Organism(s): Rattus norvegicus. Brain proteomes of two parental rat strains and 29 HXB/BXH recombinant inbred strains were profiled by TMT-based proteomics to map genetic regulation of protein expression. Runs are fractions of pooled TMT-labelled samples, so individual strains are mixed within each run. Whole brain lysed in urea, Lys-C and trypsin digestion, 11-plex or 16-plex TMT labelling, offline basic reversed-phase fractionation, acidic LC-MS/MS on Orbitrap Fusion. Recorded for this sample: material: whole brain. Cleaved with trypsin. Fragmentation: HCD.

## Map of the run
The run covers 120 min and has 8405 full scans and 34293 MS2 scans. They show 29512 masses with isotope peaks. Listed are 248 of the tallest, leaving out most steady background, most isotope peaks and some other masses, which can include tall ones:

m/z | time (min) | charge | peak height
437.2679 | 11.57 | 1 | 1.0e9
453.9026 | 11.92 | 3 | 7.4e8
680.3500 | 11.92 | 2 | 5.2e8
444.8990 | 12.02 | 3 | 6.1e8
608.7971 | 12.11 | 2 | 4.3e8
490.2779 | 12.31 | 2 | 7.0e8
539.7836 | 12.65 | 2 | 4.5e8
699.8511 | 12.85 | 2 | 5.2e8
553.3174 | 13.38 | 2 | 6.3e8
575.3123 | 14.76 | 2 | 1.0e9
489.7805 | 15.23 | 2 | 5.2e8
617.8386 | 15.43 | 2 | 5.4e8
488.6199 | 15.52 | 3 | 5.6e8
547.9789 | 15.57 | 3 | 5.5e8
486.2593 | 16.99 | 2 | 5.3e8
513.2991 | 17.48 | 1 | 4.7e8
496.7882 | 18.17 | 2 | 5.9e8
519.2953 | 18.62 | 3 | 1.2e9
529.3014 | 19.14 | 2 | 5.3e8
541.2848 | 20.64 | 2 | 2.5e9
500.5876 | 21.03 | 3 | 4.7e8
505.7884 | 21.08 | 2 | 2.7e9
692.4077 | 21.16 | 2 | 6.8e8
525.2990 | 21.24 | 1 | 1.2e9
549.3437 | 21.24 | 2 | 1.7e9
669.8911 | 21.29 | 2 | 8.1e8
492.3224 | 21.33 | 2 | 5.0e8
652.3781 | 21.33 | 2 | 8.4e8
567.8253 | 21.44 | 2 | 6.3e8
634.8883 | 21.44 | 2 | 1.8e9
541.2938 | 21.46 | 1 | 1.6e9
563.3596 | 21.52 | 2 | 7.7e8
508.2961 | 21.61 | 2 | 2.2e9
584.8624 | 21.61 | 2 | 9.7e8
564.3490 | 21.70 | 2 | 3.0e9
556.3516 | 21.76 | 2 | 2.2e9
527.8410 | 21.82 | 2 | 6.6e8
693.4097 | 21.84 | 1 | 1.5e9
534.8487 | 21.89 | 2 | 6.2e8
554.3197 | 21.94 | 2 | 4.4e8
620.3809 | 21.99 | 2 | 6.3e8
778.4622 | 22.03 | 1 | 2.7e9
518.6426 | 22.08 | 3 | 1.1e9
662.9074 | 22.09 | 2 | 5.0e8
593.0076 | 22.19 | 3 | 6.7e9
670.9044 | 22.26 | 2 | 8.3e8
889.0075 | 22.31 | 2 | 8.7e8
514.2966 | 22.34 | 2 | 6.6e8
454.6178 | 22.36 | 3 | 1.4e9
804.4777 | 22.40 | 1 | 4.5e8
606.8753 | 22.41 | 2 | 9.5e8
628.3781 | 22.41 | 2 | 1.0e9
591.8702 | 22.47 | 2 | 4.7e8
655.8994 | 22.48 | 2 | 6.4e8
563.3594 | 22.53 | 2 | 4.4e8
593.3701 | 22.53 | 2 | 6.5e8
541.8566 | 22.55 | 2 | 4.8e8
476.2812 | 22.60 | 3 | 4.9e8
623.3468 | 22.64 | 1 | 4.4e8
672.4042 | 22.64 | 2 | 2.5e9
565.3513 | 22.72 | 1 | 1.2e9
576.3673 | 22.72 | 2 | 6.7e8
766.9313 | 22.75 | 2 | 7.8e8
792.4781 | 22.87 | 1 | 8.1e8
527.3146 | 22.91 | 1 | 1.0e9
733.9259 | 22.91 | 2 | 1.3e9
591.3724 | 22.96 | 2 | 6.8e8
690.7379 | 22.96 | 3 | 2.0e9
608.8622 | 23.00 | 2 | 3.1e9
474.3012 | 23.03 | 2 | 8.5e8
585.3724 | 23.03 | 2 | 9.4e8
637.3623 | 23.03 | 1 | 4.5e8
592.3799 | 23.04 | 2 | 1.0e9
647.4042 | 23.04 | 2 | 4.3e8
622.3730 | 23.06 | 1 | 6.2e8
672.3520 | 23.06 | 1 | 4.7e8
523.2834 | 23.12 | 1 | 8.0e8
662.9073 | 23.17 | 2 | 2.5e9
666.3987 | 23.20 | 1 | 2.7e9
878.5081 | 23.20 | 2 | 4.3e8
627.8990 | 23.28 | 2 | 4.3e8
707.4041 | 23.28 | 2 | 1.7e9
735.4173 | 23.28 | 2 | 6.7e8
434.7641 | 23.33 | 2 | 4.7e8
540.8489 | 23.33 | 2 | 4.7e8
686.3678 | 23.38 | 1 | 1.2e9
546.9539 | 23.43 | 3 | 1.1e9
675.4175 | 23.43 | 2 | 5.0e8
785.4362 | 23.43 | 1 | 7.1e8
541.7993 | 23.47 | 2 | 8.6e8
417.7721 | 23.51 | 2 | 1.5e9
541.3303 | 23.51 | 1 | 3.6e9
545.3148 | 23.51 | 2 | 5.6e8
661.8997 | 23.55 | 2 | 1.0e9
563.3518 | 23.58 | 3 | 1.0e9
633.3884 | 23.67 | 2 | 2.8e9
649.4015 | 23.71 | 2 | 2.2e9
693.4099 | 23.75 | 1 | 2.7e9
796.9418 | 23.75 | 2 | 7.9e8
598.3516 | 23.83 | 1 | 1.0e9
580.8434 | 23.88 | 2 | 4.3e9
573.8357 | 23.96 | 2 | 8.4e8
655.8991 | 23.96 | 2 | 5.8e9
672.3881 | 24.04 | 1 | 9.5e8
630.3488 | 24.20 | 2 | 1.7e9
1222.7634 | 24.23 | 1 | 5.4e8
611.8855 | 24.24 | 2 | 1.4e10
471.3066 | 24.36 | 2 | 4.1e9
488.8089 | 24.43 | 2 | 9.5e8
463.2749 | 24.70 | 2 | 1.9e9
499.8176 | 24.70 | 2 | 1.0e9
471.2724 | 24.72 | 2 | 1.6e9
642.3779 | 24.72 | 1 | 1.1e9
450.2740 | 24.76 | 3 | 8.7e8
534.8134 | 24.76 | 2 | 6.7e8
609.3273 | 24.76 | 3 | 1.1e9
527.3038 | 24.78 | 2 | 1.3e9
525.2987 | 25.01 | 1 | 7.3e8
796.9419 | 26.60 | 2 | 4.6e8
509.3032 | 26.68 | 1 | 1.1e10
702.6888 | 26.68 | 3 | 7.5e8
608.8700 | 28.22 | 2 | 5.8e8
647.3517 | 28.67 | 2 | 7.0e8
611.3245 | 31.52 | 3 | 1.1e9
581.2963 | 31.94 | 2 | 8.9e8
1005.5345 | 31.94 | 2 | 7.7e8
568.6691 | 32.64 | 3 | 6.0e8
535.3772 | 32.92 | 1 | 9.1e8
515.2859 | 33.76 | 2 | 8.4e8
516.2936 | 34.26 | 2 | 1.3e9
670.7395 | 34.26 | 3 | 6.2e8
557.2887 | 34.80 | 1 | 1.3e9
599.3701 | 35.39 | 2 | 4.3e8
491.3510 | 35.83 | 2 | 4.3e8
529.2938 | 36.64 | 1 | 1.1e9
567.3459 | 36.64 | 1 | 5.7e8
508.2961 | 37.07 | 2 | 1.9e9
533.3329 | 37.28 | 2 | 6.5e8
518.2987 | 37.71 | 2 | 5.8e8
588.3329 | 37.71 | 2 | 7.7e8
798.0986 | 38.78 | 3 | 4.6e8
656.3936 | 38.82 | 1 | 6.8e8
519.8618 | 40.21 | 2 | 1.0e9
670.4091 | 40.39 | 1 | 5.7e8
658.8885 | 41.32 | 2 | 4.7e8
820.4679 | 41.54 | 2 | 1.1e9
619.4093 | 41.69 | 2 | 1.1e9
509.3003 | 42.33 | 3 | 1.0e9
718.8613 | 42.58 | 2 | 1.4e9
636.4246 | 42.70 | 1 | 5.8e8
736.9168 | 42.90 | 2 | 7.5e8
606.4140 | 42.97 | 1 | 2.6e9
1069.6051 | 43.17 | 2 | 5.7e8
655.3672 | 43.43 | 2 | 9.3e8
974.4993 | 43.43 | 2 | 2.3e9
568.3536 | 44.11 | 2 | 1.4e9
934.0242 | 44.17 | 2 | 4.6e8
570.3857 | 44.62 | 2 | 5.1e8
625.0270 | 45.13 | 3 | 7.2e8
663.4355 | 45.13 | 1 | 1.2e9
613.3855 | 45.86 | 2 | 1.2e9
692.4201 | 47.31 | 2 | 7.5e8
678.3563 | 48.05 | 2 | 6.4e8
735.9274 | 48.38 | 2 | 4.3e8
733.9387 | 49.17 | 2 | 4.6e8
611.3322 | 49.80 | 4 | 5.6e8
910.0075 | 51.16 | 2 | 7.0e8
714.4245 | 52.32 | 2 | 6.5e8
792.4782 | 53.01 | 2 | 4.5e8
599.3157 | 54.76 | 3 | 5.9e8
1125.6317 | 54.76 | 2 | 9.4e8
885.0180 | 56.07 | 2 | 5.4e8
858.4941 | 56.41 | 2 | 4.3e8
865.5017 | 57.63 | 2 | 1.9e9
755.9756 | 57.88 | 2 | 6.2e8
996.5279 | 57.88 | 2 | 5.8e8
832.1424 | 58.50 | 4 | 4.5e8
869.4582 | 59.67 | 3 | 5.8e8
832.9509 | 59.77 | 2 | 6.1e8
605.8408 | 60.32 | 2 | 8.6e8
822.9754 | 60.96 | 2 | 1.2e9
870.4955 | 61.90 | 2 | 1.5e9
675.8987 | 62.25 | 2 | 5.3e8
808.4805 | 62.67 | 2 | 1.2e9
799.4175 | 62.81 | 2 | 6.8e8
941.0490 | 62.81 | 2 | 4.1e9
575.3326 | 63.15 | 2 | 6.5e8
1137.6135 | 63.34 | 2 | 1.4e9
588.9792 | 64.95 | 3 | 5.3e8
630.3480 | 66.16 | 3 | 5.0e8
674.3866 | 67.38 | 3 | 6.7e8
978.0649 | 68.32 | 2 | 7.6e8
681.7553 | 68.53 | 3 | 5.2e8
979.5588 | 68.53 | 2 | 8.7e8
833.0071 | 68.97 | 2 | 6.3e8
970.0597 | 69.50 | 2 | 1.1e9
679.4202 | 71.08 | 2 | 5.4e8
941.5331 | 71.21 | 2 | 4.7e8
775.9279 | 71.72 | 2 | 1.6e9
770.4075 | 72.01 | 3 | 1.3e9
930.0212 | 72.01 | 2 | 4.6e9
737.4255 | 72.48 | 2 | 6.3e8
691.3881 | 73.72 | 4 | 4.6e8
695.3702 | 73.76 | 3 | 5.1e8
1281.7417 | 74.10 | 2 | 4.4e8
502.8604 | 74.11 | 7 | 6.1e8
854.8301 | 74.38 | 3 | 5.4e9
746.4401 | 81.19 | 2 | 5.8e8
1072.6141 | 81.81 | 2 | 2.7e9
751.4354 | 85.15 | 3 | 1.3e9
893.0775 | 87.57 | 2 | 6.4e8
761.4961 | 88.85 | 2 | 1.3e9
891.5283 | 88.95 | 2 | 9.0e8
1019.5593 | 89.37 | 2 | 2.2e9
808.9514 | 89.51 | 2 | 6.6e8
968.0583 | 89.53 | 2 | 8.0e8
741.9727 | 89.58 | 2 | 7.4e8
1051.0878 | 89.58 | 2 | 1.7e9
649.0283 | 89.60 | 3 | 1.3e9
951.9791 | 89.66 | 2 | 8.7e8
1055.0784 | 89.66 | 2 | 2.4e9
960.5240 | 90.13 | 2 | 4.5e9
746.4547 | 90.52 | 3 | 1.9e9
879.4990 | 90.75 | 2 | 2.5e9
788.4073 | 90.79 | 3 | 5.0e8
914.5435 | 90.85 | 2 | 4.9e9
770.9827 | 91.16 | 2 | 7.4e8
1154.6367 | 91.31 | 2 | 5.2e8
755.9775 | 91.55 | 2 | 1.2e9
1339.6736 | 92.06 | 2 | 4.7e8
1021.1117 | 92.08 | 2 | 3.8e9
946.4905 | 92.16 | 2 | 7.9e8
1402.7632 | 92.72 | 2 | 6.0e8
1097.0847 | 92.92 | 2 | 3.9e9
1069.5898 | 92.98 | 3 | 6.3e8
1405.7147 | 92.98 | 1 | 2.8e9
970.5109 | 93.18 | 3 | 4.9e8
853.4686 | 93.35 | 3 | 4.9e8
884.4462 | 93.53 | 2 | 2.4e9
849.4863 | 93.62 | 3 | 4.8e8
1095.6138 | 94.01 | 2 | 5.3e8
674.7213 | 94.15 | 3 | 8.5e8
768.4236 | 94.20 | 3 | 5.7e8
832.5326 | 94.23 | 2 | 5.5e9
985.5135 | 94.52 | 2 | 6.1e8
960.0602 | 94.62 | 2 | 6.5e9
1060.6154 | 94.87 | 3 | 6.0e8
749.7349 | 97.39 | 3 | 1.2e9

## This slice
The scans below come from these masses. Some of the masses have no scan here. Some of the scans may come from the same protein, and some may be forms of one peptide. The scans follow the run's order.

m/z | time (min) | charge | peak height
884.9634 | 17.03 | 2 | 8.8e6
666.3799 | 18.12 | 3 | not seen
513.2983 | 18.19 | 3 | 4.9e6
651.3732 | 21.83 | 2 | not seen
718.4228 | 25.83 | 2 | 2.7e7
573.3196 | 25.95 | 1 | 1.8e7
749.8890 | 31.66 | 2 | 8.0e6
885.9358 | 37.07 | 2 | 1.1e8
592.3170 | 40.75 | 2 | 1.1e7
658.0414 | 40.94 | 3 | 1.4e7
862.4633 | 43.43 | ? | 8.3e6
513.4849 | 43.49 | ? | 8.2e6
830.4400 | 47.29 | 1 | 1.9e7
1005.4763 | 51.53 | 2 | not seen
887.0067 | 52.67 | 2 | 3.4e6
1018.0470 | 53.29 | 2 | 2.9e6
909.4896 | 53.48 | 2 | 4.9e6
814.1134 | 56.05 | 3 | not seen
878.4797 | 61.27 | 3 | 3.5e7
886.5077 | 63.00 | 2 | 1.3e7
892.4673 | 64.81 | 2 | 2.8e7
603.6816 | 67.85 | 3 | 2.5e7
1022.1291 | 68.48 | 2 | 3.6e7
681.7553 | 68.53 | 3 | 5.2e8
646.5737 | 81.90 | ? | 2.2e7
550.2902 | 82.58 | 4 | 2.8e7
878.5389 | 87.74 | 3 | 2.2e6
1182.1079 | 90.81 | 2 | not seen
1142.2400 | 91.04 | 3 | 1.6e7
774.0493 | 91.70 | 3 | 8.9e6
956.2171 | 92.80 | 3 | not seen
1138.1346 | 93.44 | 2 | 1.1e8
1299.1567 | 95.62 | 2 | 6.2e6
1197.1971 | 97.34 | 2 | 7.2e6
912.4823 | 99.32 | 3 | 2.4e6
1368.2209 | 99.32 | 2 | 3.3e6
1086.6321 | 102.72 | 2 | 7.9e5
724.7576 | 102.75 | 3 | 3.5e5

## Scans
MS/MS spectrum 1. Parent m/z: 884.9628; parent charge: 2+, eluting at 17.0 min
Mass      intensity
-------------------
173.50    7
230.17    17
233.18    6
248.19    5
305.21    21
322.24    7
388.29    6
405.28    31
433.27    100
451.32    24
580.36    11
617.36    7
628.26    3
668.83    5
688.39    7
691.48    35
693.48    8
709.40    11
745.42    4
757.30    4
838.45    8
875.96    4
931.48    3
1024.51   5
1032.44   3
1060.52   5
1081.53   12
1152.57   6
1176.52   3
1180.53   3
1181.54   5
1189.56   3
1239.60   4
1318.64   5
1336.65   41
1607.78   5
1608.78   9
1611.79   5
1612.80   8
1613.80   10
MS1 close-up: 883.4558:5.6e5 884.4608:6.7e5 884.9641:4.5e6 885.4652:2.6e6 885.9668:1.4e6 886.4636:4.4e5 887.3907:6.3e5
Rank 1: (tmtpro)-QPSAGGEEEEK(tmtpro) (99%)
Ion assignments:
m/z 451.32: y1
m/z 580.36: y2
m/z 709.40: y3
m/z 838.45: y4
m/z 1024.51: y6
m/z 1081.53: y7
m/z 1152.57: y8
m/z 1239.60: y9
m/z 1336.65: y10
m/z 668.83: y10++
m/z 433.27: b1
m/z 617.36: b3
m/z 688.39: b4
m/z 745.42: b5
m/z 931.48: b7
m/z 1060.52: b8
m/z 1189.56: b9
m/z 1318.64: y10-H2O
m/z 405.28: a1
m/z 875.96: parent-H2O++
m/z 305.21: cleaved tag

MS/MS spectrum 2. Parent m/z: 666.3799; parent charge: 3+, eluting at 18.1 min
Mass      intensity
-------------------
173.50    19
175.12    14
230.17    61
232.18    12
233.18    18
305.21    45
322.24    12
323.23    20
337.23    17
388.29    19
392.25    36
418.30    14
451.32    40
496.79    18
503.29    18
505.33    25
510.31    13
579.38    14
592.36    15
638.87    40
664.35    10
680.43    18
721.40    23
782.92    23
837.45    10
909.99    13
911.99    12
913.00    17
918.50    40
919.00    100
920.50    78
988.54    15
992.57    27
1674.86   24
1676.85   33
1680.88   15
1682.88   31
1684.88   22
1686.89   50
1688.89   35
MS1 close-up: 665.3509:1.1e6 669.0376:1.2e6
Rank 1: (tmtpro)-SISEQRPSQTQK(tmtpro) (99%)
Ion assignments:
m/z 451.32: y1
m/z 579.38: y2
m/z 680.43: y3
m/z 992.57: y6
m/z 496.79: y6++
m/z 638.87: y8++
m/z 392.25: b1
m/z 505.33: b2
m/z 592.36: b3
m/z 721.40: b4
m/z 503.29: b6++
m/z 988.54: b6-NH3
m/z 305.21: cleaved tag

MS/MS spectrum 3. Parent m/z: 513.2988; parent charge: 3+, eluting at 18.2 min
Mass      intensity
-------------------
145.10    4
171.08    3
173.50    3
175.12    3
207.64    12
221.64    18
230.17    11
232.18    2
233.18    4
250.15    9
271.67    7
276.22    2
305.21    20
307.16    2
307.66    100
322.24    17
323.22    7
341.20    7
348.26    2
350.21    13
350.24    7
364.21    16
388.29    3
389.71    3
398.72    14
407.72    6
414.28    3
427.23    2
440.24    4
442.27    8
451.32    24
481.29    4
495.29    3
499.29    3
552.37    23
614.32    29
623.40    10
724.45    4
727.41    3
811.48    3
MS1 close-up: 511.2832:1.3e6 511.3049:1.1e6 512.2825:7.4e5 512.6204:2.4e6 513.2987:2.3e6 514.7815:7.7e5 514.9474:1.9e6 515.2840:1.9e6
Rank 1: (tmtpro)-HGDLSTATK(tmtpro) (99%)
Ion assignments:
m/z 451.32: y1
m/z 552.37: y2
m/z 623.40: y3
m/z 724.45: y4
m/z 811.48: y5
m/z 442.27: b1
m/z 221.64: b1++
m/z 499.29: b2
m/z 250.15: b2++
m/z 614.32: b3
m/z 307.66: b3++
m/z 727.41: b4
m/z 364.21: b4++
m/z 407.72: b5++
m/z 398.72: b5-H2O++
m/z 414.28: a1
m/z 305.21: cleaved tag

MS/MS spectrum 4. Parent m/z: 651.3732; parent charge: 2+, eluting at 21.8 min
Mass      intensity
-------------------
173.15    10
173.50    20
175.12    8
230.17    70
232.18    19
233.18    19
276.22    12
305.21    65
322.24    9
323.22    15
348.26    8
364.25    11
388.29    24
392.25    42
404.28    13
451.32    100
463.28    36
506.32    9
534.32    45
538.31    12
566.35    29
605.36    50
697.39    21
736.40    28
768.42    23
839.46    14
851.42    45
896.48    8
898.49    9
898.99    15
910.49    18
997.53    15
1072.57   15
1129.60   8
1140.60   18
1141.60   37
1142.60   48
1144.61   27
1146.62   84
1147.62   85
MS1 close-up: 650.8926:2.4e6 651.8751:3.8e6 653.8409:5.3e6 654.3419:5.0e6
Rank 1: (tmtpro)-SAAAMDK(tmtpro) (99%)
Ion assignments:
m/z 451.32: y1
m/z 566.35: y2
m/z 697.39: y3
m/z 768.42: y4
m/z 839.46: y5
m/z 910.49: y6
m/z 392.25: b1
m/z 463.28: b2
m/z 534.32: b3
m/z 605.36: b4
m/z 736.40: b5
m/z 851.42: b6
m/z 364.25: a1
m/z 506.32: a3
m/z 305.21: cleaved tag

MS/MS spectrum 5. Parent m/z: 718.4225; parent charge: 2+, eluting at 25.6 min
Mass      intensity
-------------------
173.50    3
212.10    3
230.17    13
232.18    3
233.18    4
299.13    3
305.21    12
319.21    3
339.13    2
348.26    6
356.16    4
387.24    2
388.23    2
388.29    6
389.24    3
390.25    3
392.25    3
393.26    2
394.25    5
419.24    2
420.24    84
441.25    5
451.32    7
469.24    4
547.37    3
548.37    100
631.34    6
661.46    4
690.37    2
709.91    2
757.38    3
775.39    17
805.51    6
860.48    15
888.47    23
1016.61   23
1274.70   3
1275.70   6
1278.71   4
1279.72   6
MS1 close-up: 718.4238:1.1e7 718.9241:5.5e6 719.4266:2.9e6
Rank 1: (tmtpro)-DPNSGLPK(tmtpro) (99%)
Ion assignments:
m/z 451.32: y1
m/z 548.37: y2
m/z 661.46: y3
m/z 805.51: y5
m/z 1016.61: y7
m/z 420.24: b1
m/z 631.34: b3
m/z 775.39: b5
m/z 888.47: b6
m/z 394.25: y5-H2O++
m/z 757.38: b5-H2O
m/z 392.25: a1
m/z 860.48: a6
m/z 709.91: parent-NH3++
m/z 212.10: internal-PN
m/z 299.13: internal-PNS
m/z 356.16: internal-PNSG
m/z 469.24: internal-PNSGL
m/z 305.21: cleaved tag

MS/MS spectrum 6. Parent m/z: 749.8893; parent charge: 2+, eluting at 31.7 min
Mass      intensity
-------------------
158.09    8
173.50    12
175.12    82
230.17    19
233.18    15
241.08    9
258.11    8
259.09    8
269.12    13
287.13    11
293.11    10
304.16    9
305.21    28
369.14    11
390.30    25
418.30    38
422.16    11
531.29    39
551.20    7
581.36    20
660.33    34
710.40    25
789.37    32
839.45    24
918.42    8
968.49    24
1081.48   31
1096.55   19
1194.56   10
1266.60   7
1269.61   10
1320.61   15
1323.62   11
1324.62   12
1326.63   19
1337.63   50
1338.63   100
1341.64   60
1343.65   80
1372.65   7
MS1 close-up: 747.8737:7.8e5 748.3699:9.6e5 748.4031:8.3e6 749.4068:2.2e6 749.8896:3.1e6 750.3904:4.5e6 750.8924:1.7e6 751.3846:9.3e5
Rank 1: (tmtpro)-IYEEDQLER (99%)
Ion assignments:
m/z 175.12: y1
m/z 304.16: y2
m/z 660.33: y5
m/z 789.37: y6
m/z 918.42: y7
m/z 1081.48: y8
m/z 418.30: b1
m/z 581.36: b2
m/z 710.40: b3
m/z 839.45: b4
m/z 158.09: y1-NH3
m/z 287.13: y2-NH3
m/z 390.30: a1
m/z 422.16: internal-YEE
m/z 305.21: cleaved tag

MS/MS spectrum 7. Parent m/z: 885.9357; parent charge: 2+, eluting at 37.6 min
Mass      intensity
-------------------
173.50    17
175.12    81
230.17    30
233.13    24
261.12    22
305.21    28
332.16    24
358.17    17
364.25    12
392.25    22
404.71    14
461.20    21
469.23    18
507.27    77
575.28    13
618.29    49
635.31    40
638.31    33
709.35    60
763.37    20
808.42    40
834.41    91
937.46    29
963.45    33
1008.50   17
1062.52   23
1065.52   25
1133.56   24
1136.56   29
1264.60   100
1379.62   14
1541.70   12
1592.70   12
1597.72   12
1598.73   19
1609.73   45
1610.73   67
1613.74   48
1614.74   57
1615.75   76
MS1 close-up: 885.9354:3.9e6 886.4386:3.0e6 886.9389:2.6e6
Rank 1: (tmtpro)-SDMAVEAGAPYAER (99%)
Ion assignments:
m/z 175.12: y1
m/z 635.31: y5
m/z 763.37: y7
m/z 834.41: y8
m/z 963.45: y9
m/z 1062.52: y10
m/z 1133.56: y11
m/z 1264.60: y12
m/z 1379.62: y13
m/z 392.25: b1
m/z 507.27: b2
m/z 638.31: b3
m/z 709.35: b4
m/z 808.42: b5
m/z 937.46: b6
m/z 1008.50: b7
m/z 1065.52: b8
m/z 1136.56: b9
m/z 358.17: y3-NH3
m/z 618.29: y5-NH3
m/z 364.25: a1
m/z 233.13: internal-PY-CO
m/z 261.12: internal-PY
m/z 332.16: internal-APY
m/z 461.20: internal-PYAE
m/z 305.21: cleaved tag

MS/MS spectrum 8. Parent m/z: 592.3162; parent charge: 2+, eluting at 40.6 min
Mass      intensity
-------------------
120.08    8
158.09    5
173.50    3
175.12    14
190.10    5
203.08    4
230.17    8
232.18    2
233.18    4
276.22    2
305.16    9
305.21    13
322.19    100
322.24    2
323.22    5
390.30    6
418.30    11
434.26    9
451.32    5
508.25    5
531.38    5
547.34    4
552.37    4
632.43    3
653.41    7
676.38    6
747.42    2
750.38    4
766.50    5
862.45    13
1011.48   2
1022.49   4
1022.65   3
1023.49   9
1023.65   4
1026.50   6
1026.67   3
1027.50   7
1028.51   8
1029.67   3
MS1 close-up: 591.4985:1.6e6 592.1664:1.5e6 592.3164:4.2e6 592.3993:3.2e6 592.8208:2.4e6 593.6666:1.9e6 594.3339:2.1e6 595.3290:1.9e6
Rank 1: (tmtpro)-ELEADFR (98%)
Ion assignments:
m/z 175.12: y1
m/z 322.19: y2
m/z 508.25: y4
m/z 750.38: y6
m/z 434.26: b1
m/z 547.34: b2
m/z 676.38: b3
m/z 747.42: b4
m/z 862.45: b5
m/z 158.09: y1-NH3
m/z 305.16: y2-NH3
m/z 120.08: imm F
m/z 305.21: cleaved tag

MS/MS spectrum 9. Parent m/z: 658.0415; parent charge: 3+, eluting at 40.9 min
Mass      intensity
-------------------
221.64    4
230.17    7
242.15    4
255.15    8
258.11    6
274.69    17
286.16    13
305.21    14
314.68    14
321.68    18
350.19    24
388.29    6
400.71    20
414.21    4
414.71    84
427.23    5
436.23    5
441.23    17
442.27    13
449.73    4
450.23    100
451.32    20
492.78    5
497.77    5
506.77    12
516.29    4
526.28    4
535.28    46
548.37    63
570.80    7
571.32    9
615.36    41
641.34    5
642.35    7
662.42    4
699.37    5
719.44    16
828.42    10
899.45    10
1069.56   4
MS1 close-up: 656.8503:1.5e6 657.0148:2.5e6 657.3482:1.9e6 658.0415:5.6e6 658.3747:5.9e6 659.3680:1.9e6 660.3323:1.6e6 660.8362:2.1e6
Rank 1: (tmtpro)-HEAGEALGAIGNPK(tmtpro) (99%)
Ion assignments:
m/z 451.32: y1
m/z 548.37: y2
m/z 274.69: y2++
m/z 662.42: y3
m/z 719.44: y4
m/z 442.27: b1
m/z 221.64: b1++
m/z 571.32: b2
m/z 286.16: b2++
m/z 642.35: b3
m/z 321.68: b3++
m/z 699.37: b4
m/z 350.19: b4++
m/z 828.42: b5
m/z 414.71: b5++
m/z 899.45: b6
m/z 450.23: b6++
m/z 506.77: b7++
m/z 1069.56: b8
m/z 535.28: b8++
m/z 570.80: b9++
m/z 441.23: b6-H2O++
m/z 497.77: b7-H2O++
m/z 526.28: b8-H2O++
m/z 242.15: internal-ALG
m/z 258.11: internal-EAG
m/z 305.21: cleaved tag

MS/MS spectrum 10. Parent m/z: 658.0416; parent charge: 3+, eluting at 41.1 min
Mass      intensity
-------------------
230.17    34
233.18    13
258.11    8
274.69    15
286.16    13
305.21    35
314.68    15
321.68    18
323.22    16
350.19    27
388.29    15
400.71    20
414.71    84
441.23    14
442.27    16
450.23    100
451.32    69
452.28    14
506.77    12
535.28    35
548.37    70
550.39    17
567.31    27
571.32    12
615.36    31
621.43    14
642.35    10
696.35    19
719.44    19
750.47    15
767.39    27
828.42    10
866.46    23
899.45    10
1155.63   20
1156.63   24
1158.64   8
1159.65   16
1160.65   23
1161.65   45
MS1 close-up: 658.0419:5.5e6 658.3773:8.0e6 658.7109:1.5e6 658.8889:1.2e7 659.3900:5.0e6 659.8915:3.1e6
The same precursor as scan 9 and at about the same time. Shared peaks include that scan's b6, b6++, b7++, b8++, y1, y2, y2++ and y4.
Rank 1: (tmtpro)-HEAGEALGAIGNPK(tmtpro) (99%)
Ion assignments:
m/z 451.32: y1
m/z 548.37: y2
m/z 274.69: y2++
m/z 719.44: y4
m/z 452.28: y6++
m/z 442.27: b1
m/z 571.32: b2
m/z 286.16: b2++
m/z 642.35: b3
m/z 321.68: b3++
m/z 350.19: b4++
m/z 828.42: b5
m/z 414.71: b5++
m/z 899.45: b6
m/z 450.23: b6++
m/z 506.77: b7++
m/z 535.28: b8++
m/z 441.23: b6-H2O++
m/z 258.11: internal-EAG
m/z 305.21: cleaved tag

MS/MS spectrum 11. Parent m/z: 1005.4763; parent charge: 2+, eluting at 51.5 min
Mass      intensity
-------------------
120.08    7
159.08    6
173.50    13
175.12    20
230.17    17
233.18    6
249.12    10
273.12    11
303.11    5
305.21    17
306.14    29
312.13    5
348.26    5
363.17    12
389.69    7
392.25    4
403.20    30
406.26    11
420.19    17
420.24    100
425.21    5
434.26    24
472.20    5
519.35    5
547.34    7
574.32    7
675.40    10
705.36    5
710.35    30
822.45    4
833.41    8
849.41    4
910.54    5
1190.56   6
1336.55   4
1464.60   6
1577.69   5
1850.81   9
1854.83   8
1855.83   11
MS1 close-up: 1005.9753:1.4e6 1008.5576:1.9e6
Rank 1: (tmtpro)-EIQMSEYDAATYER (90%)
Ion assignments:
m/z 175.12: y1
m/z 710.35: y6
m/z 434.26: b1
m/z 547.34: b2
m/z 675.40: b3
m/z 406.26: a1
m/z 519.35: a2
m/z 305.21: cleaved tag

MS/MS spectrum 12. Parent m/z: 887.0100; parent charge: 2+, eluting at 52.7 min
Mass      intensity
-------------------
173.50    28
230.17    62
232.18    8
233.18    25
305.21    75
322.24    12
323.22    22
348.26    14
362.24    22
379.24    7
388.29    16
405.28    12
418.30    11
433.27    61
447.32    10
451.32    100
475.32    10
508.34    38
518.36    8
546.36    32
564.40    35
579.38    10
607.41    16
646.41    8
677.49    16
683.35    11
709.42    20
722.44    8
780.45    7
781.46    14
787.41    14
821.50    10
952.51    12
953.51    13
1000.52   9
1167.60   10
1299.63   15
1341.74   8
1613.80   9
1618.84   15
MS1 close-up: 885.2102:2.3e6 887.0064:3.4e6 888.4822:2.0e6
Rank 1: (tmtpro)-QIYAGDVDVGK(tmtpro) (90%)
Ion assignments:
m/z 451.32: y1
m/z 508.34: y2
m/z 607.41: y3
m/z 722.44: y4
m/z 821.50: y5
m/z 433.27: b1
m/z 546.36: b2
m/z 709.42: b3
m/z 780.45: b4
m/z 952.51: b6
m/z 405.28: a1
m/z 518.36: a2
m/z 305.21: cleaved tag
m/z 953.51: b6 isotope

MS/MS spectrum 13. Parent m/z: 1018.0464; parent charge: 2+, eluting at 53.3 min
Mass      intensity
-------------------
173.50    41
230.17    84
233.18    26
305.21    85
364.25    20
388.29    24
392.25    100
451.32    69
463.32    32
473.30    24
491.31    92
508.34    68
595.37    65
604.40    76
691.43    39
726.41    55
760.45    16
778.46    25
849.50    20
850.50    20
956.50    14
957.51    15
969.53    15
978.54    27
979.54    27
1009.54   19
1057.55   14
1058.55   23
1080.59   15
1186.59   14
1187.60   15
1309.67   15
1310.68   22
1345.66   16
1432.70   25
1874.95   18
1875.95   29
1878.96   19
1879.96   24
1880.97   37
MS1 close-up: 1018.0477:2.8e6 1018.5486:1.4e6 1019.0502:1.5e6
Rank 1: (tmtpro)-SVLSSAETTEMSGK(tmtpro) (99%)
Ion assignments:
m/z 451.32: y1
m/z 508.34: y2
m/z 595.37: y3
m/z 726.41: y4
m/z 956.50: y6
m/z 1057.55: y7
m/z 1186.59: y8
m/z 392.25: b1
m/z 491.31: b2
m/z 604.40: b3
m/z 691.43: b4
m/z 778.46: b5
m/z 849.50: b6
m/z 978.54: b7
m/z 1309.67: b10
m/z 473.30: b2-H2O
m/z 760.45: b5-H2O
m/z 364.25: a1
m/z 463.32: a2
m/z 1009.54: parent-NH3++
m/z 305.21: cleaved tag
m/z 850.50: b6 isotope
m/z 957.51: y6 isotope
m/z 979.54: b7 isotope
m/z 1187.60: y8 isotope
m/z 1310.68: b10 isotope

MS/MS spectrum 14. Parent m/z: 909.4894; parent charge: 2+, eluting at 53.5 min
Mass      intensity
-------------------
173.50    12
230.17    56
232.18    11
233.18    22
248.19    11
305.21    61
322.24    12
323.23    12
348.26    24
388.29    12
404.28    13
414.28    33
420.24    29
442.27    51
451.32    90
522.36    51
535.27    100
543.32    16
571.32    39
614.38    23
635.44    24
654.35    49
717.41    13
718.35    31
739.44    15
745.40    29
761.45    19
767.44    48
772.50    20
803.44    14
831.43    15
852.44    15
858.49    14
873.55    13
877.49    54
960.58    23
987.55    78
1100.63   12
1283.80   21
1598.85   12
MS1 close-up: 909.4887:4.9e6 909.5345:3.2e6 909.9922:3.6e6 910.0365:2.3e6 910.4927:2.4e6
Rank 1: (tmtpro)-HEM(ox)LPEFYK(tmtpro) (99%)
Ion assignments:
m/z 451.32: y1
m/z 614.38: y2
m/z 761.45: y3
m/z 987.55: y5
m/z 1100.63: y6
m/z 442.27: b1
m/z 571.32: b2
m/z 718.35: b3
m/z 831.43: b4
m/z 654.35: b3-CH4SO
m/z 767.44: b4-CH4SO
m/z 414.28: a1
m/z 543.32: a2
m/z 803.44: a4
m/z 877.49: parent-CH4SO++
m/z 305.21: cleaved tag

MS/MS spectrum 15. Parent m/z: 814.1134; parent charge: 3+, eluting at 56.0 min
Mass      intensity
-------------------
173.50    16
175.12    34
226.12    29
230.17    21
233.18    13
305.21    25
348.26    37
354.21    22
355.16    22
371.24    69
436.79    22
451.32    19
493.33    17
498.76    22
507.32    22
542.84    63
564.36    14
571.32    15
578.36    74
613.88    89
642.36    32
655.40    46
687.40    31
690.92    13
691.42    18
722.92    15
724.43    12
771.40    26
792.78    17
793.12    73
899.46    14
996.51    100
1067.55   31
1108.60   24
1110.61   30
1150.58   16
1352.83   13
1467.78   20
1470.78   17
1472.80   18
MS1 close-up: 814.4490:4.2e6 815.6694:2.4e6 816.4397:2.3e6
Rank 1: (tmtpro)-VRPGSVLAAAM(ox)APQEAAEPVR (99%)
Ion assignments:
m/z 175.12: y1
m/z 371.24: y3
m/z 571.32: y5
m/z 642.36: y6
m/z 771.40: y7
m/z 899.46: y8
m/z 996.51: y9
m/z 498.76: y9++
m/z 1067.55: y10
m/z 507.32: b7++
m/z 542.84: b8++
m/z 578.36: b9++
m/z 613.88: b10++
m/z 687.40: b11++
m/z 722.92: b12++
m/z 354.21: y3-NH3
m/z 1150.58: y11-CH4SO
m/z 792.78: parent-CH4SO+++
m/z 226.12: internal-PQ
m/z 355.16: internal-PQE
m/z 305.21: cleaved tag

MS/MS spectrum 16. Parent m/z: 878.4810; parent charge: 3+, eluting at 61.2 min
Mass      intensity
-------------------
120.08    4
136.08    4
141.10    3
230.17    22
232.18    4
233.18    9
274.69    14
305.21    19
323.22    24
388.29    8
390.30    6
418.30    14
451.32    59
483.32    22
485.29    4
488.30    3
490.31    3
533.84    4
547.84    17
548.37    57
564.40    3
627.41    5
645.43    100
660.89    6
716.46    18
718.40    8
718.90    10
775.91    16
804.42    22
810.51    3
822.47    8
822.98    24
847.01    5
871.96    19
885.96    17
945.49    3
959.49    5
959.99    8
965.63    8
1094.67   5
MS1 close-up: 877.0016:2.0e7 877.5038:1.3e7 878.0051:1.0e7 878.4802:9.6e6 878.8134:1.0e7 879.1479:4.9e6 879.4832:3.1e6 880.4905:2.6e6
Rank 1: (tmtpro)-IK(tmtpro)DEPEDDGYFAPPK(tmtpro) (99%)
Ion assignments:
m/z 451.32: y1
m/z 548.37: y2
m/z 274.69: y2++
m/z 645.43: y3
m/z 323.22: y3++
m/z 716.46: y4
m/z 418.30: b1
m/z 965.63: b3
m/z 483.32: b3++
m/z 1094.67: b4
m/z 547.84: b4++
m/z 660.89: b6++
m/z 718.40: b7++
m/z 775.91: b8++
m/z 804.42: b9++
m/z 885.96: b10++
m/z 959.49: b11++
m/z 627.41: y3-H2O
m/z 390.30: a1
m/z 120.08: imm F
m/z 136.08: imm Y
m/z 305.21: cleaved tag
m/z 718.90: b7++ isotope
m/z 959.99: b11++ isotope

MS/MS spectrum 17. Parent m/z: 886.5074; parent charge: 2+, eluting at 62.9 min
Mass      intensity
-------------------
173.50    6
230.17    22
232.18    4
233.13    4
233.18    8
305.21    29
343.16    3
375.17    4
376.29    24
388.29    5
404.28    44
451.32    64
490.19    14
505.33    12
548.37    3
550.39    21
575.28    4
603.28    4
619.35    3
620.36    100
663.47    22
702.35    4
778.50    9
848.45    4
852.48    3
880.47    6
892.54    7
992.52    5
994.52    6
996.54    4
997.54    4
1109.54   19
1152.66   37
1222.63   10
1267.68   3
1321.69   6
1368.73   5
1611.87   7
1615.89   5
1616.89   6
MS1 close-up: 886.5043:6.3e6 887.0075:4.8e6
Rank 1: (tmtpro)-VTDPYNDLVK(tmtpro) (99%)
Ion assignments:
m/z 451.32: y1
m/z 550.39: y2
m/z 663.47: y3
m/z 778.50: y4
m/z 892.54: y5
m/z 1152.66: y7
m/z 1267.68: y8
m/z 1368.73: y9
m/z 404.28: b1
m/z 505.33: b2
m/z 620.36: b3
m/z 880.47: b5
m/z 994.52: b6
m/z 1109.54: b7
m/z 1222.63: b8
m/z 1321.69: b9
m/z 376.29: a1
m/z 852.48: a5
m/z 343.16: internal-NDL
m/z 375.17: internal-PYN
m/z 490.19: internal-DPYN
m/z 603.28: internal-PYNDL
m/z 702.35: internal-PYNDLV
m/z 305.21: cleaved tag

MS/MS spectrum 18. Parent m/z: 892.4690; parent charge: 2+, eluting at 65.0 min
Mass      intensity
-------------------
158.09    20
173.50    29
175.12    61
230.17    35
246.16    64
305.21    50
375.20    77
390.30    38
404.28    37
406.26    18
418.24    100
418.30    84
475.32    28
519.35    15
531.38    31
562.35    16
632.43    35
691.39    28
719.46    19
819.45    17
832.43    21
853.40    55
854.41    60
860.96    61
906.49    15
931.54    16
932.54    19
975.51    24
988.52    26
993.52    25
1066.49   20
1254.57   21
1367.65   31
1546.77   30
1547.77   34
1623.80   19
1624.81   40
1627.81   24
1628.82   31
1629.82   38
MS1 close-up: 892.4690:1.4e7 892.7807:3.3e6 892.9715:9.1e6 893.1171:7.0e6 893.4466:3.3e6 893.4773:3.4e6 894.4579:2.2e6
Rank 1: (tmtpro)-LLTSPDISYDEAR (99%)
Ion assignments:
m/z 175.12: y1
m/z 246.16: y2
m/z 375.20: y3
m/z 853.40: y7
m/z 418.30: b1
m/z 531.38: b2
m/z 632.43: b3
m/z 719.46: b4
m/z 931.54: b6
m/z 158.09: y1-NH3
m/z 390.30: a1
m/z 305.21: cleaved tag
m/z 854.41: y7 isotope
m/z 932.54: b6 isotope

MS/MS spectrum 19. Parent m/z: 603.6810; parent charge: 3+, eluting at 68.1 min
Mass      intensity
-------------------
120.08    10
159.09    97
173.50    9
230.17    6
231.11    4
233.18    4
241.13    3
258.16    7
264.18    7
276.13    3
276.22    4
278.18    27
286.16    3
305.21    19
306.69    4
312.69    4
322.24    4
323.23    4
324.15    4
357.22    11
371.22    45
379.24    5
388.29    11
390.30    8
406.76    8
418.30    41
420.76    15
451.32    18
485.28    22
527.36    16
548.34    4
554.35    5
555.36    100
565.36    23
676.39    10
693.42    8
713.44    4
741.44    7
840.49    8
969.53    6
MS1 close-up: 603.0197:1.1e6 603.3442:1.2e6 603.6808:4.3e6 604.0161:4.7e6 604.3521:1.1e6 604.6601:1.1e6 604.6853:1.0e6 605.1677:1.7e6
Rank 1: (tmtpro)-LHWVEFQNK(tmtpro) (99%)
Ion assignments:
m/z 451.32: y1
m/z 565.36: y2
m/z 693.42: y3
m/z 418.30: b1
m/z 555.36: b2
m/z 278.18: b2++
m/z 741.44: b3
m/z 371.22: b3++
m/z 420.76: b4++
m/z 485.28: b5++
m/z 548.34: y2-NH3
m/z 676.39: y3-NH3
m/z 390.30: a1
m/z 527.36: a2
m/z 713.44: a3
m/z 258.16: internal-WV-CO
m/z 276.13: internal-FQ
m/z 286.16: internal-WV
m/z 324.15: internal-HW
m/z 120.08: imm F
m/z 159.09: imm W
m/z 305.21: cleaved tag

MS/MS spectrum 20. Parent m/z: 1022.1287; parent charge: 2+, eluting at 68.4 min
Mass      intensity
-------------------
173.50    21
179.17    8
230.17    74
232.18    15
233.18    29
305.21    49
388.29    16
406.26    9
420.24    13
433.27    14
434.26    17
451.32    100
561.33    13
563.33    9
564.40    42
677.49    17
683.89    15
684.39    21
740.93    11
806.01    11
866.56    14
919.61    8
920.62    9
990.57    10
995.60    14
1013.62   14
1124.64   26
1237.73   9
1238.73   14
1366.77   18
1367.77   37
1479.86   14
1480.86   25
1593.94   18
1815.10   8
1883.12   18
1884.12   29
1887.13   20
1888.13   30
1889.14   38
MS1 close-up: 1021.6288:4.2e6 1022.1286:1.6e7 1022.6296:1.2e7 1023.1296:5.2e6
Rank 1: (tmtpro)-EK(tmtpro)EELELLK(tmtpro) (99%)
Ion assignments:
m/z 451.32: y1
m/z 564.40: y2
m/z 677.49: y3
m/z 919.61: y5
m/z 434.26: b1
m/z 866.56: b2
m/z 995.60: b3
m/z 1124.64: b4
m/z 1237.73: b5
m/z 1366.77: b6
m/z 683.89: b6++
m/z 1479.86: b7
m/z 406.26: a1
m/z 1013.62: parent-NH3++
m/z 305.21: cleaved tag
m/z 684.39: b6++ isotope
m/z 920.62: y5 isotope

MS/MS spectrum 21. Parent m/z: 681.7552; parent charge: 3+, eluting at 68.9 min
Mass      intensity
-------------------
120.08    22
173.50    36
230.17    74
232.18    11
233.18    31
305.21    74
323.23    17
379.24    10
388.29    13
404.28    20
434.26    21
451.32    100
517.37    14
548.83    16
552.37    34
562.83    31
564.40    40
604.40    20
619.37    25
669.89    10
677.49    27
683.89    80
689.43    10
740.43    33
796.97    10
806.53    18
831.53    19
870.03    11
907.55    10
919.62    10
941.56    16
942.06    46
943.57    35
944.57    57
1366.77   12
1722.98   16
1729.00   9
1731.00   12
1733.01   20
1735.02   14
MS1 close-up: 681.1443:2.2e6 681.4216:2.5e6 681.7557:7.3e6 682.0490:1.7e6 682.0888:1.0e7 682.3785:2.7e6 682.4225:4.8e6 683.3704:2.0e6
The same neutral mass as scan 20, in a different charge state and at about the same time. Shared peaks include scan 20's b1, b6, b6++, y1, y2, y3 and y5.
Rank 1: (tmtpro)-EK(tmtpro)EELELLK(tmtpro) (99%)
Ion assignments:
m/z 451.32: y1
m/z 564.40: y2
m/z 677.49: y3
m/z 806.53: y4
m/z 919.62: y5
m/z 434.26: b1
m/z 562.83: b4++
m/z 619.37: b5++
m/z 1366.77: b6
m/z 683.89: b6++
m/z 740.43: b7++
m/z 796.97: b8++
m/z 305.21: cleaved tag

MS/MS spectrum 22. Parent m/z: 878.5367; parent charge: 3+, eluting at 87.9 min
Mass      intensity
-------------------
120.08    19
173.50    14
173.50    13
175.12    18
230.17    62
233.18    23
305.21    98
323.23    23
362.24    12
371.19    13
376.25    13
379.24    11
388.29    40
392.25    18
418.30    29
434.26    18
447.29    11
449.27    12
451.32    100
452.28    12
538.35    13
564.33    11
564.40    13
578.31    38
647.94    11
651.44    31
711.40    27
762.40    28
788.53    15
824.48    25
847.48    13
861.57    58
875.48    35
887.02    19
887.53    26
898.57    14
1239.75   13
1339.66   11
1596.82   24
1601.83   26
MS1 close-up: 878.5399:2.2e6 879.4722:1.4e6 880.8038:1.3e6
Rank 1: (tmtpro)-GSEPSLPSPALK(tmtpro)PISLK(tmtpro) (99%)
Ion assignments:
m/z 451.32: y1
m/z 564.40: y2
m/z 651.44: y3
m/z 861.57: y5
m/z 362.24: b1
m/z 449.27: b2
m/z 578.31: b3
m/z 762.40: b5
m/z 875.48: b6
m/z 887.02: b12++
m/z 847.48: a6
m/z 898.57: internal-PSPALK(tmtpro)
m/z 305.21: cleaved tag
m/z 887.53: b12++ isotope

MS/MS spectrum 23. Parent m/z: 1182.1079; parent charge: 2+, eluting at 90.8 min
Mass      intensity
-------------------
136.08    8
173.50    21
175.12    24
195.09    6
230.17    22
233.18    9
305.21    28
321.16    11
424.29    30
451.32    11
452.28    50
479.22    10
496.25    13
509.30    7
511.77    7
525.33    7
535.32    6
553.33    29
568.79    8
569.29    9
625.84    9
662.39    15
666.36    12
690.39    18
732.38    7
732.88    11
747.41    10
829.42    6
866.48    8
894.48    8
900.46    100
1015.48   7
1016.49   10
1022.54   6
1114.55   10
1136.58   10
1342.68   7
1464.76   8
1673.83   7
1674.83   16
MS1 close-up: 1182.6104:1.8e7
Rank 1: (tmtpro)-FTHGFQNIVDAYGIGTYR (99%)
Ion assignments:
m/z 175.12: y1
m/z 496.25: y4
m/z 666.36: y6
m/z 829.42: y7
m/z 900.46: y8
m/z 1015.48: y9
m/z 1114.55: y10
m/z 1673.83: y15
m/z 452.28: b1
m/z 553.33: b2
m/z 690.39: b3
m/z 747.41: b4
m/z 894.48: b5
m/z 1022.54: b6
m/z 1136.58: b7
m/z 732.38: b10++
m/z 321.16: y2-NH3
m/z 479.22: y4-NH3
m/z 535.32: b2-H2O
m/z 424.29: a1
m/z 525.33: a2
m/z 662.39: a3
m/z 866.48: a5
m/z 195.09: internal-HG
m/z 136.08: imm Y
m/z 305.21: cleaved tag
m/z 732.88: b10++ isotope

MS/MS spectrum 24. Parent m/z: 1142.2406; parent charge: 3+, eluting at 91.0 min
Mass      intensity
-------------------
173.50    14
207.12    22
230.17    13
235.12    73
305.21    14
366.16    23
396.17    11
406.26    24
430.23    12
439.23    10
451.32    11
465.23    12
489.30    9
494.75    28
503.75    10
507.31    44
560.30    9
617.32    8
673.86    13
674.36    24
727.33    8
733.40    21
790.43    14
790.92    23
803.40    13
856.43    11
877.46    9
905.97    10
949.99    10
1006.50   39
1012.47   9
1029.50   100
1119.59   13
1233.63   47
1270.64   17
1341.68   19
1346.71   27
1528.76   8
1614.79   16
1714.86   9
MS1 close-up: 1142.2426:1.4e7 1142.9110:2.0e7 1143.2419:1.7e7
Rank 1: (tmtpro)-TTPEGSELNIPHMVSWAQIPEESGVAQGR (99%)
Ion assignments:
m/z 674.36: y7
m/z 803.40: y8
m/z 1029.50: y10
m/z 1270.64: y12
m/z 1341.68: y13
m/z 1614.79: y15
m/z 406.26: b1
m/z 507.31: b2
m/z 733.40: b4
m/z 790.43: b5
m/z 877.46: b6
m/z 1006.50: b7
m/z 1119.59: b8
m/z 1233.63: b9
m/z 1346.71: b10
m/z 790.92: b12++
m/z 856.43: b13++
m/z 905.97: b14++
m/z 1012.47: y10-NH3
m/z 489.30: b2-H2O
m/z 207.12: internal-PH-CO
m/z 235.12: internal-PH
m/z 366.16: internal-PHM
m/z 465.23: internal-PHMV
m/z 305.21: cleaved tag

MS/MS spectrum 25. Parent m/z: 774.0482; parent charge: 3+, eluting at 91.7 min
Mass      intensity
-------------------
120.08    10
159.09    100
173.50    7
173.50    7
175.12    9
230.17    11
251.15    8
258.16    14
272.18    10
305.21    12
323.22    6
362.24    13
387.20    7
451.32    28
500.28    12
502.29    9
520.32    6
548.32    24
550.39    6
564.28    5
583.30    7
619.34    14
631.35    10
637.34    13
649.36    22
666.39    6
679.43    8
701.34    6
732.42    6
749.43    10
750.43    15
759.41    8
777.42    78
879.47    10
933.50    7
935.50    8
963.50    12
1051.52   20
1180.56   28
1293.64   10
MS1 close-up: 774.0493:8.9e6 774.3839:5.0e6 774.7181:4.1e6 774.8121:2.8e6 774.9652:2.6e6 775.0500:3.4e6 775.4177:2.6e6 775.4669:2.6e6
Rank 1: (tmtpro)-GWTQWIEGDELHLEM(ox)R (99%)
Ion assignments:
m/z 175.12: y1
m/z 564.28: y4
m/z 701.34: y5
m/z 362.24: b1
m/z 548.32: b2
m/z 649.36: b3
m/z 777.42: b4
m/z 963.50: b5
m/z 258.16: y2-CH4SO
m/z 387.20: y3-CH4SO
m/z 500.28: y4-CH4SO
m/z 637.34: y5-CH4SO
m/z 750.43: y6-CH4SO
m/z 879.47: y7-CH4SO
m/z 1051.52: y9-CH4SO
m/z 1180.56: y10-CH4SO
m/z 1293.64: y11-CH4SO
m/z 631.35: b3-H2O
m/z 759.41: b4-H2O
m/z 520.32: a2
m/z 749.43: a4
m/z 935.50: a5
m/z 251.15: internal-LH
m/z 159.09: imm W
m/z 305.21: cleaved tag

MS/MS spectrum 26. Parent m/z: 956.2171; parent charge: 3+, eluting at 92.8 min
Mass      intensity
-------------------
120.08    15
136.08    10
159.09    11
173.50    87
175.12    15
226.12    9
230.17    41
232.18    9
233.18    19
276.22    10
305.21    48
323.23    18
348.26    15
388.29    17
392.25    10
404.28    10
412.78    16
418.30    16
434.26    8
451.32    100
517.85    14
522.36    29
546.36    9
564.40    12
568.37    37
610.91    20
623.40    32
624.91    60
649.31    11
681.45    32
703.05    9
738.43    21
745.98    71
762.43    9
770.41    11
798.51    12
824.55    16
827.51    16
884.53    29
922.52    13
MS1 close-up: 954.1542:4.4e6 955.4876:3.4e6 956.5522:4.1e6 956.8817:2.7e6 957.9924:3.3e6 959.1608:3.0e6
Rank 1: (tmtpro)-SK(tmtpro)PLTLLEYNLTM(ox)DTAK(tmtpro) (99%)
Ion assignments:
m/z 451.32: y1
m/z 522.36: y2
m/z 623.40: y3
m/z 738.43: y4
m/z 392.25: b1
m/z 824.55: b2
m/z 412.78: b2++
m/z 517.85: b4++
m/z 568.37: b5++
m/z 624.91: b6++
m/z 681.45: b7++
m/z 745.98: b8++
m/z 827.51: b9++
m/z 884.53: b10++
m/z 922.52: y6-CH4SO
m/z 136.08: imm Y
m/z 305.21: cleaved tag

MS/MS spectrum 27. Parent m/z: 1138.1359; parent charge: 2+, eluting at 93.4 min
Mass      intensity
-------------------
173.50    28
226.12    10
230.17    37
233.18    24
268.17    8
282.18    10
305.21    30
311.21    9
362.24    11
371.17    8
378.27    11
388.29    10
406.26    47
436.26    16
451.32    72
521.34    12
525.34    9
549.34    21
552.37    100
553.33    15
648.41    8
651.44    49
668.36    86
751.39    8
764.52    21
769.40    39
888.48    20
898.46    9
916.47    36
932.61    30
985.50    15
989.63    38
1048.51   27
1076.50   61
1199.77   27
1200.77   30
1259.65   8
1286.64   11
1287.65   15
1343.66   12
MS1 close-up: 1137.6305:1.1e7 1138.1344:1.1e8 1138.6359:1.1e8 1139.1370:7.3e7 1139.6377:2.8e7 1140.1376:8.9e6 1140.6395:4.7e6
Rank 1: (tmtpro)-TFDTFC(cam)PLGPALVTK(tmtpro) (99%)
Ion assignments:
m/z 451.32: y1
m/z 552.37: y2
m/z 651.44: y3
m/z 764.52: y4
m/z 932.61: y6
m/z 989.63: y7
m/z 1199.77: y9
m/z 406.26: b1
m/z 553.33: b2
m/z 668.36: b3
m/z 769.40: b4
m/z 916.47: b5
m/z 1076.50: b6
m/z 1286.64: b8
m/z 1343.66: b9
m/z 751.39: b4-H2O
m/z 898.46: b5-H2O
m/z 378.27: a1
m/z 525.34: a2
m/z 888.48: a5
m/z 1048.51: a6
m/z 226.12: internal-GPA
m/z 268.17: internal-PLG
m/z 282.18: internal-PAL
m/z 371.17: internal-C(cam)PL
m/z 436.26: internal-PLGPA
m/z 549.34: internal-PLGPAL
m/z 305.21: cleaved tag
m/z 1200.77: y9 isotope
m/z 1287.65: b8 isotope

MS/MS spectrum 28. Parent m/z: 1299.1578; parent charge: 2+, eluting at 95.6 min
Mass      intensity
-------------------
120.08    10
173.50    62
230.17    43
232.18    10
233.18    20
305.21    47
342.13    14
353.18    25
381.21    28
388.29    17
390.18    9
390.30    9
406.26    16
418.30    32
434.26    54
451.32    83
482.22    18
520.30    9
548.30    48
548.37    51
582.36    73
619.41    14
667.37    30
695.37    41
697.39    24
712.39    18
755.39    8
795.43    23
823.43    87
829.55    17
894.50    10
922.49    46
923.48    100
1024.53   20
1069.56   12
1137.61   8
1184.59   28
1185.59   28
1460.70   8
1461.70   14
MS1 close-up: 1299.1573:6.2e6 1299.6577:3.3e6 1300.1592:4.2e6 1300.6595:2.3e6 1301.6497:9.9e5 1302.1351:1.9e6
Rank 1: (tmtpro)-ENFQVFDFELTPEDMK(tmtpro) (99%)
Ion assignments:
m/z 451.32: y1
m/z 582.36: y2
m/z 697.39: y3
m/z 923.48: y5
m/z 1024.53: y6
m/z 1137.61: y7
m/z 434.26: b1
m/z 548.30: b2
m/z 695.37: b3
m/z 823.43: b4
m/z 922.49: b5
m/z 1069.56: b6
m/z 1184.59: b7
m/z 1460.70: b9
m/z 406.26: a1
m/z 520.30: a2
m/z 667.37: a3
m/z 795.43: a4
m/z 894.50: a5
m/z 342.13: internal-PED
m/z 390.18: internal-NFQ
m/z 120.08: imm F
m/z 305.21: cleaved tag
m/z 1185.59: b7 isotope
m/z 1461.70: b9 isotope

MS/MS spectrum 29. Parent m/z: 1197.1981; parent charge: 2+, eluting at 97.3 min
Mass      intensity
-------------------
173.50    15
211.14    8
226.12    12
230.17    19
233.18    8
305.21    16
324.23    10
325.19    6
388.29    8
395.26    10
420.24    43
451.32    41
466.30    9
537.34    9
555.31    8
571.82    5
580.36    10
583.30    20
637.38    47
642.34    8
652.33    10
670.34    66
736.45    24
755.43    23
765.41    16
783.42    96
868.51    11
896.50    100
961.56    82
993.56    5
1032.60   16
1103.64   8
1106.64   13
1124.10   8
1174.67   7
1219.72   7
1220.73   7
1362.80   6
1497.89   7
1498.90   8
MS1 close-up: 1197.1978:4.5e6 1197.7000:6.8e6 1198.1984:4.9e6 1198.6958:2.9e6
Rank 1: (tmtpro)-DYSLLPLLAAAPQVGEK(tmtpro) (99%)
Ion assignments:
m/z 451.32: y1
m/z 580.36: y2
m/z 637.38: y3
m/z 736.45: y4
m/z 961.56: y6
m/z 1032.60: y7
m/z 1103.64: y8
m/z 1174.67: y9
m/z 1497.89: y12
m/z 420.24: b1
m/z 583.30: b2
m/z 670.34: b3
m/z 783.42: b4
m/z 896.50: b5
m/z 993.56: b6
m/z 1106.64: b7
m/z 1219.72: b8
m/z 652.33: b3-H2O
m/z 765.41: b4-H2O
m/z 555.31: a2
m/z 642.34: a3
m/z 755.43: a4
m/z 868.51: a5
m/z 211.14: internal-LP
m/z 226.12: internal-PQ
m/z 324.23: internal-LLP
m/z 325.19: internal-PQV
m/z 395.26: internal-PLLA
m/z 466.30: internal-PLLAA
m/z 537.34: internal-PLLAAA
m/z 305.21: cleaved tag
m/z 1220.73: b8 isotope
m/z 1498.90: y12 isotope

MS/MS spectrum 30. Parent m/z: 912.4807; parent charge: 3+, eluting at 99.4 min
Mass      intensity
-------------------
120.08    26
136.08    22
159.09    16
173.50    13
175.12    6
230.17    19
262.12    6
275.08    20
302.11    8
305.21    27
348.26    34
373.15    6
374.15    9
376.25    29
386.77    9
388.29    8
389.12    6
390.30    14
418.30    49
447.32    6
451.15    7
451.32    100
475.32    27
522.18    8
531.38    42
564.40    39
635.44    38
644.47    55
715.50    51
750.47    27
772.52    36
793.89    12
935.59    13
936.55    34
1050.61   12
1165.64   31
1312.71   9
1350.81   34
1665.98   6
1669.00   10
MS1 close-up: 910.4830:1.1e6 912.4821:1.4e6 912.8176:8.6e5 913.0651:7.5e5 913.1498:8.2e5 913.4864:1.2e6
Rank 1: (tmtpro)-LLLAGYDDFNC(cam)NVWDALK(tmtpro) (99%)
Ion assignments:
m/z 451.32: y1
m/z 564.40: y2
m/z 635.44: y3
m/z 750.47: y4
m/z 936.55: y5
m/z 418.30: b1
m/z 531.38: b2
m/z 644.47: b3
m/z 715.50: b4
m/z 772.52: b5
m/z 935.59: b6
m/z 1050.61: b7
m/z 1165.64: b8
m/z 1312.71: b9
m/z 390.30: a1
m/z 262.12: internal-FN
m/z 275.08: internal-NC(cam)
m/z 302.11: internal-WD
m/z 373.15: internal-WDA
m/z 374.15: internal-C(cam)NV
m/z 389.12: internal-NC(cam)N
m/z 451.15: internal-GYDD
m/z 120.08: imm F
m/z 136.08: imm Y
m/z 159.09: imm W
m/z 305.21: cleaved tag

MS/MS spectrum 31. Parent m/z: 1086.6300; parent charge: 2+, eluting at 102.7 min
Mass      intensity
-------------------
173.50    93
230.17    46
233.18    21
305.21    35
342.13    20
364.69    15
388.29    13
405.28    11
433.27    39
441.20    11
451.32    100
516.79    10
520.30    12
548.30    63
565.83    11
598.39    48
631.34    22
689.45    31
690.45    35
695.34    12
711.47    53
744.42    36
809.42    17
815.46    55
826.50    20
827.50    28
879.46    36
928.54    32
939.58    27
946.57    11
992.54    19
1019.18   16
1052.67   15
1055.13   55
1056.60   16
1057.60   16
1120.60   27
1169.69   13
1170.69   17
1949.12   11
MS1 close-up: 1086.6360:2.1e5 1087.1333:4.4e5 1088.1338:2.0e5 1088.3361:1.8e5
Rank 1: (tmtpro)-QDM(ox)LALQIIDLFK(tmtpro) (99%)
Ion assignments:
m/z 451.32: y1
m/z 598.39: y2
m/z 711.47: y3
m/z 826.50: y4
m/z 939.58: y5
m/z 1052.67: y6
m/z 433.27: b1
m/z 548.30: b2
m/z 695.34: b3
m/z 879.46: b5
m/z 992.54: b6
m/z 1120.60: b7
m/z 631.34: b3-CH4SO
m/z 744.42: b4-CH4SO
m/z 815.46: b5-CH4SO
m/z 928.54: b6-CH4SO
m/z 1056.60: b7-CH4SO
m/z 405.28: a1
m/z 520.30: a2
m/z 305.21: cleaved tag
m/z 1057.60: b7-CH4SO isotope

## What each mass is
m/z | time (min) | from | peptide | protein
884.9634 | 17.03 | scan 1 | (tmtpro)-QPSAGGEEEEK(tmtpro) | Ccar2
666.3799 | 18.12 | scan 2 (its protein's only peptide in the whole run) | (tmtpro)-SISEQRPSQTQK(tmtpro) | Nhsl3 (rests on one peptide)
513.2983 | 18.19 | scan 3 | (tmtpro)-HGDLSTATK(tmtpro) | Ablim3
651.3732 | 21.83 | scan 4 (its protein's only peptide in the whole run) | (tmtpro)-SAAAMDK(tmtpro) | Slc39a12 (rests on one peptide)
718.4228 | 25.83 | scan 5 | (tmtpro)-DPNSGLPK(tmtpro) | Dbnl
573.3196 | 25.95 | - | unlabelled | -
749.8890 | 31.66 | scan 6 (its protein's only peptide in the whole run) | (tmtpro)-IYEEDQLER | Mns1 (rests on one peptide)
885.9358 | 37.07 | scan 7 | (tmtpro)-SDMAVEAGAPYAER | Igsf8
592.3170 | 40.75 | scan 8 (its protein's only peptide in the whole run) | (tmtpro)-ELEADFR | Cog4 (rests on one peptide)
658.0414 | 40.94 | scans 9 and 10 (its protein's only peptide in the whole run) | (tmtpro)-HEAGEALGAIGNPK(tmtpro) | Dohh (rests on one peptide)
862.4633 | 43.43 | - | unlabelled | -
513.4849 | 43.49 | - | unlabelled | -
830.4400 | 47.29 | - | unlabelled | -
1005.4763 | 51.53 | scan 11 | (tmtpro)-EIQMSEYDAATYER | Vwa8
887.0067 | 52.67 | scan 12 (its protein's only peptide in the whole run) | (tmtpro)-QIYAGDVDVGK(tmtpro) | Cdadc1 (rests on one peptide)
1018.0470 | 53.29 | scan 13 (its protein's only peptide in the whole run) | (tmtpro)-SVLSSAETTEMSGK(tmtpro) | Dhrs1 (rests on one peptide)
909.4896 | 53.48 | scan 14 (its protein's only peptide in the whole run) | (tmtpro)-HEM(ox)LPEFYK(tmtpro) | Cand1 (rests on one peptide)
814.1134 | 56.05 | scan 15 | (tmtpro)-VRPGSVLAAAM(ox)APQEAAEPVR | Gprin1
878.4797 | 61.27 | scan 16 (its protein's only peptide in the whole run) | (tmtpro)-IK(tmtpro)DEPEDDGYFAPPK(tmtpro) | Top1 (rests on one peptide)
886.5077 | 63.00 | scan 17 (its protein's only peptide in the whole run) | (tmtpro)-VTDPYNDLVK(tmtpro) | Cnnm2 (rests on one peptide)
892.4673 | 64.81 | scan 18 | (tmtpro)-LLTSPDISYDEAR | Spectrin beta chain (A6HCB4)
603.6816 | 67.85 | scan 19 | (tmtpro)-LHWVEFQNK(tmtpro) | Atp6v0a1
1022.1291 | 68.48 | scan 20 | (tmtpro)-EK(tmtpro)EELELLK(tmtpro) | Letm1
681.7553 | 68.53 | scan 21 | (tmtpro)-EK(tmtpro)EELELLK(tmtpro) | Letm1
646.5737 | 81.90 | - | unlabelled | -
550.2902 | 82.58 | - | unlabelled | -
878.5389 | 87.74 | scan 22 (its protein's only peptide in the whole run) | (tmtpro)-GSEPSLPSPALK(tmtpro)PISLK(tmtpro) | Mical3 (rests on one peptide)
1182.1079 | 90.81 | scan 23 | (tmtpro)-FTHGFQNIVDAYGIGTYR | Atp6v0a1
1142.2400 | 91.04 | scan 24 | (tmtpro)-TTPEGSELNIPHMVSWAQIPEESGVAQGR | Camsap2
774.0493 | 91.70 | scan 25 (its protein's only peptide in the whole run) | (tmtpro)-GWTQWIEGDELHLEM(ox)R | Rbp1 (rests on one peptide)
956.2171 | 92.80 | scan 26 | (tmtpro)-SK(tmtpro)PLTLLEYNLTM(ox)DTAK(tmtpro) | Wdr7
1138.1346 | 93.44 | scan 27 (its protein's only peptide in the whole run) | (tmtpro)-TFDTFC(cam)PLGPALVTK(tmtpro) | Fahd2a (rests on one peptide)
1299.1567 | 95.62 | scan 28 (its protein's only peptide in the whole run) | (tmtpro)-ENFQVFDFELTPEDMK(tmtpro) | Akr1c15 (rests on one peptide)
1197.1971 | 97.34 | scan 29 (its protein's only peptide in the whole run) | (tmtpro)-DYSLLPLLAAAPQVGEK(tmtpro) | Coil (rests on one peptide)
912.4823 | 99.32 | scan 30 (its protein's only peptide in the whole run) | (tmtpro)-LLLAGYDDFNC(cam)NVWDALK(tmtpro) | Gnb1 (rests on one peptide)
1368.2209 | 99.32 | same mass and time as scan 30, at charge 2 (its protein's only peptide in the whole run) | (tmtpro)-LLLAGYDDFNC(cam)NVWDALK(tmtpro) | Gnb1 (rests on one peptide)
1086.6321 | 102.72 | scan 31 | (tmtpro)-QDM(ox)LALQIIDLFK(tmtpro) | Pi4ka
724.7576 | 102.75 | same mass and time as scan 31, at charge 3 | (tmtpro)-QDM(ox)LALQIIDLFK(tmtpro) | Pi4ka

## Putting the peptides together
- Scans 19 and 23: 2 peptides of V-type proton ATPase 116 kDa subunit a 1 (Atp6v0a1, P25286). These scans cover residues 370-387 and 806-814 of its 838 residues.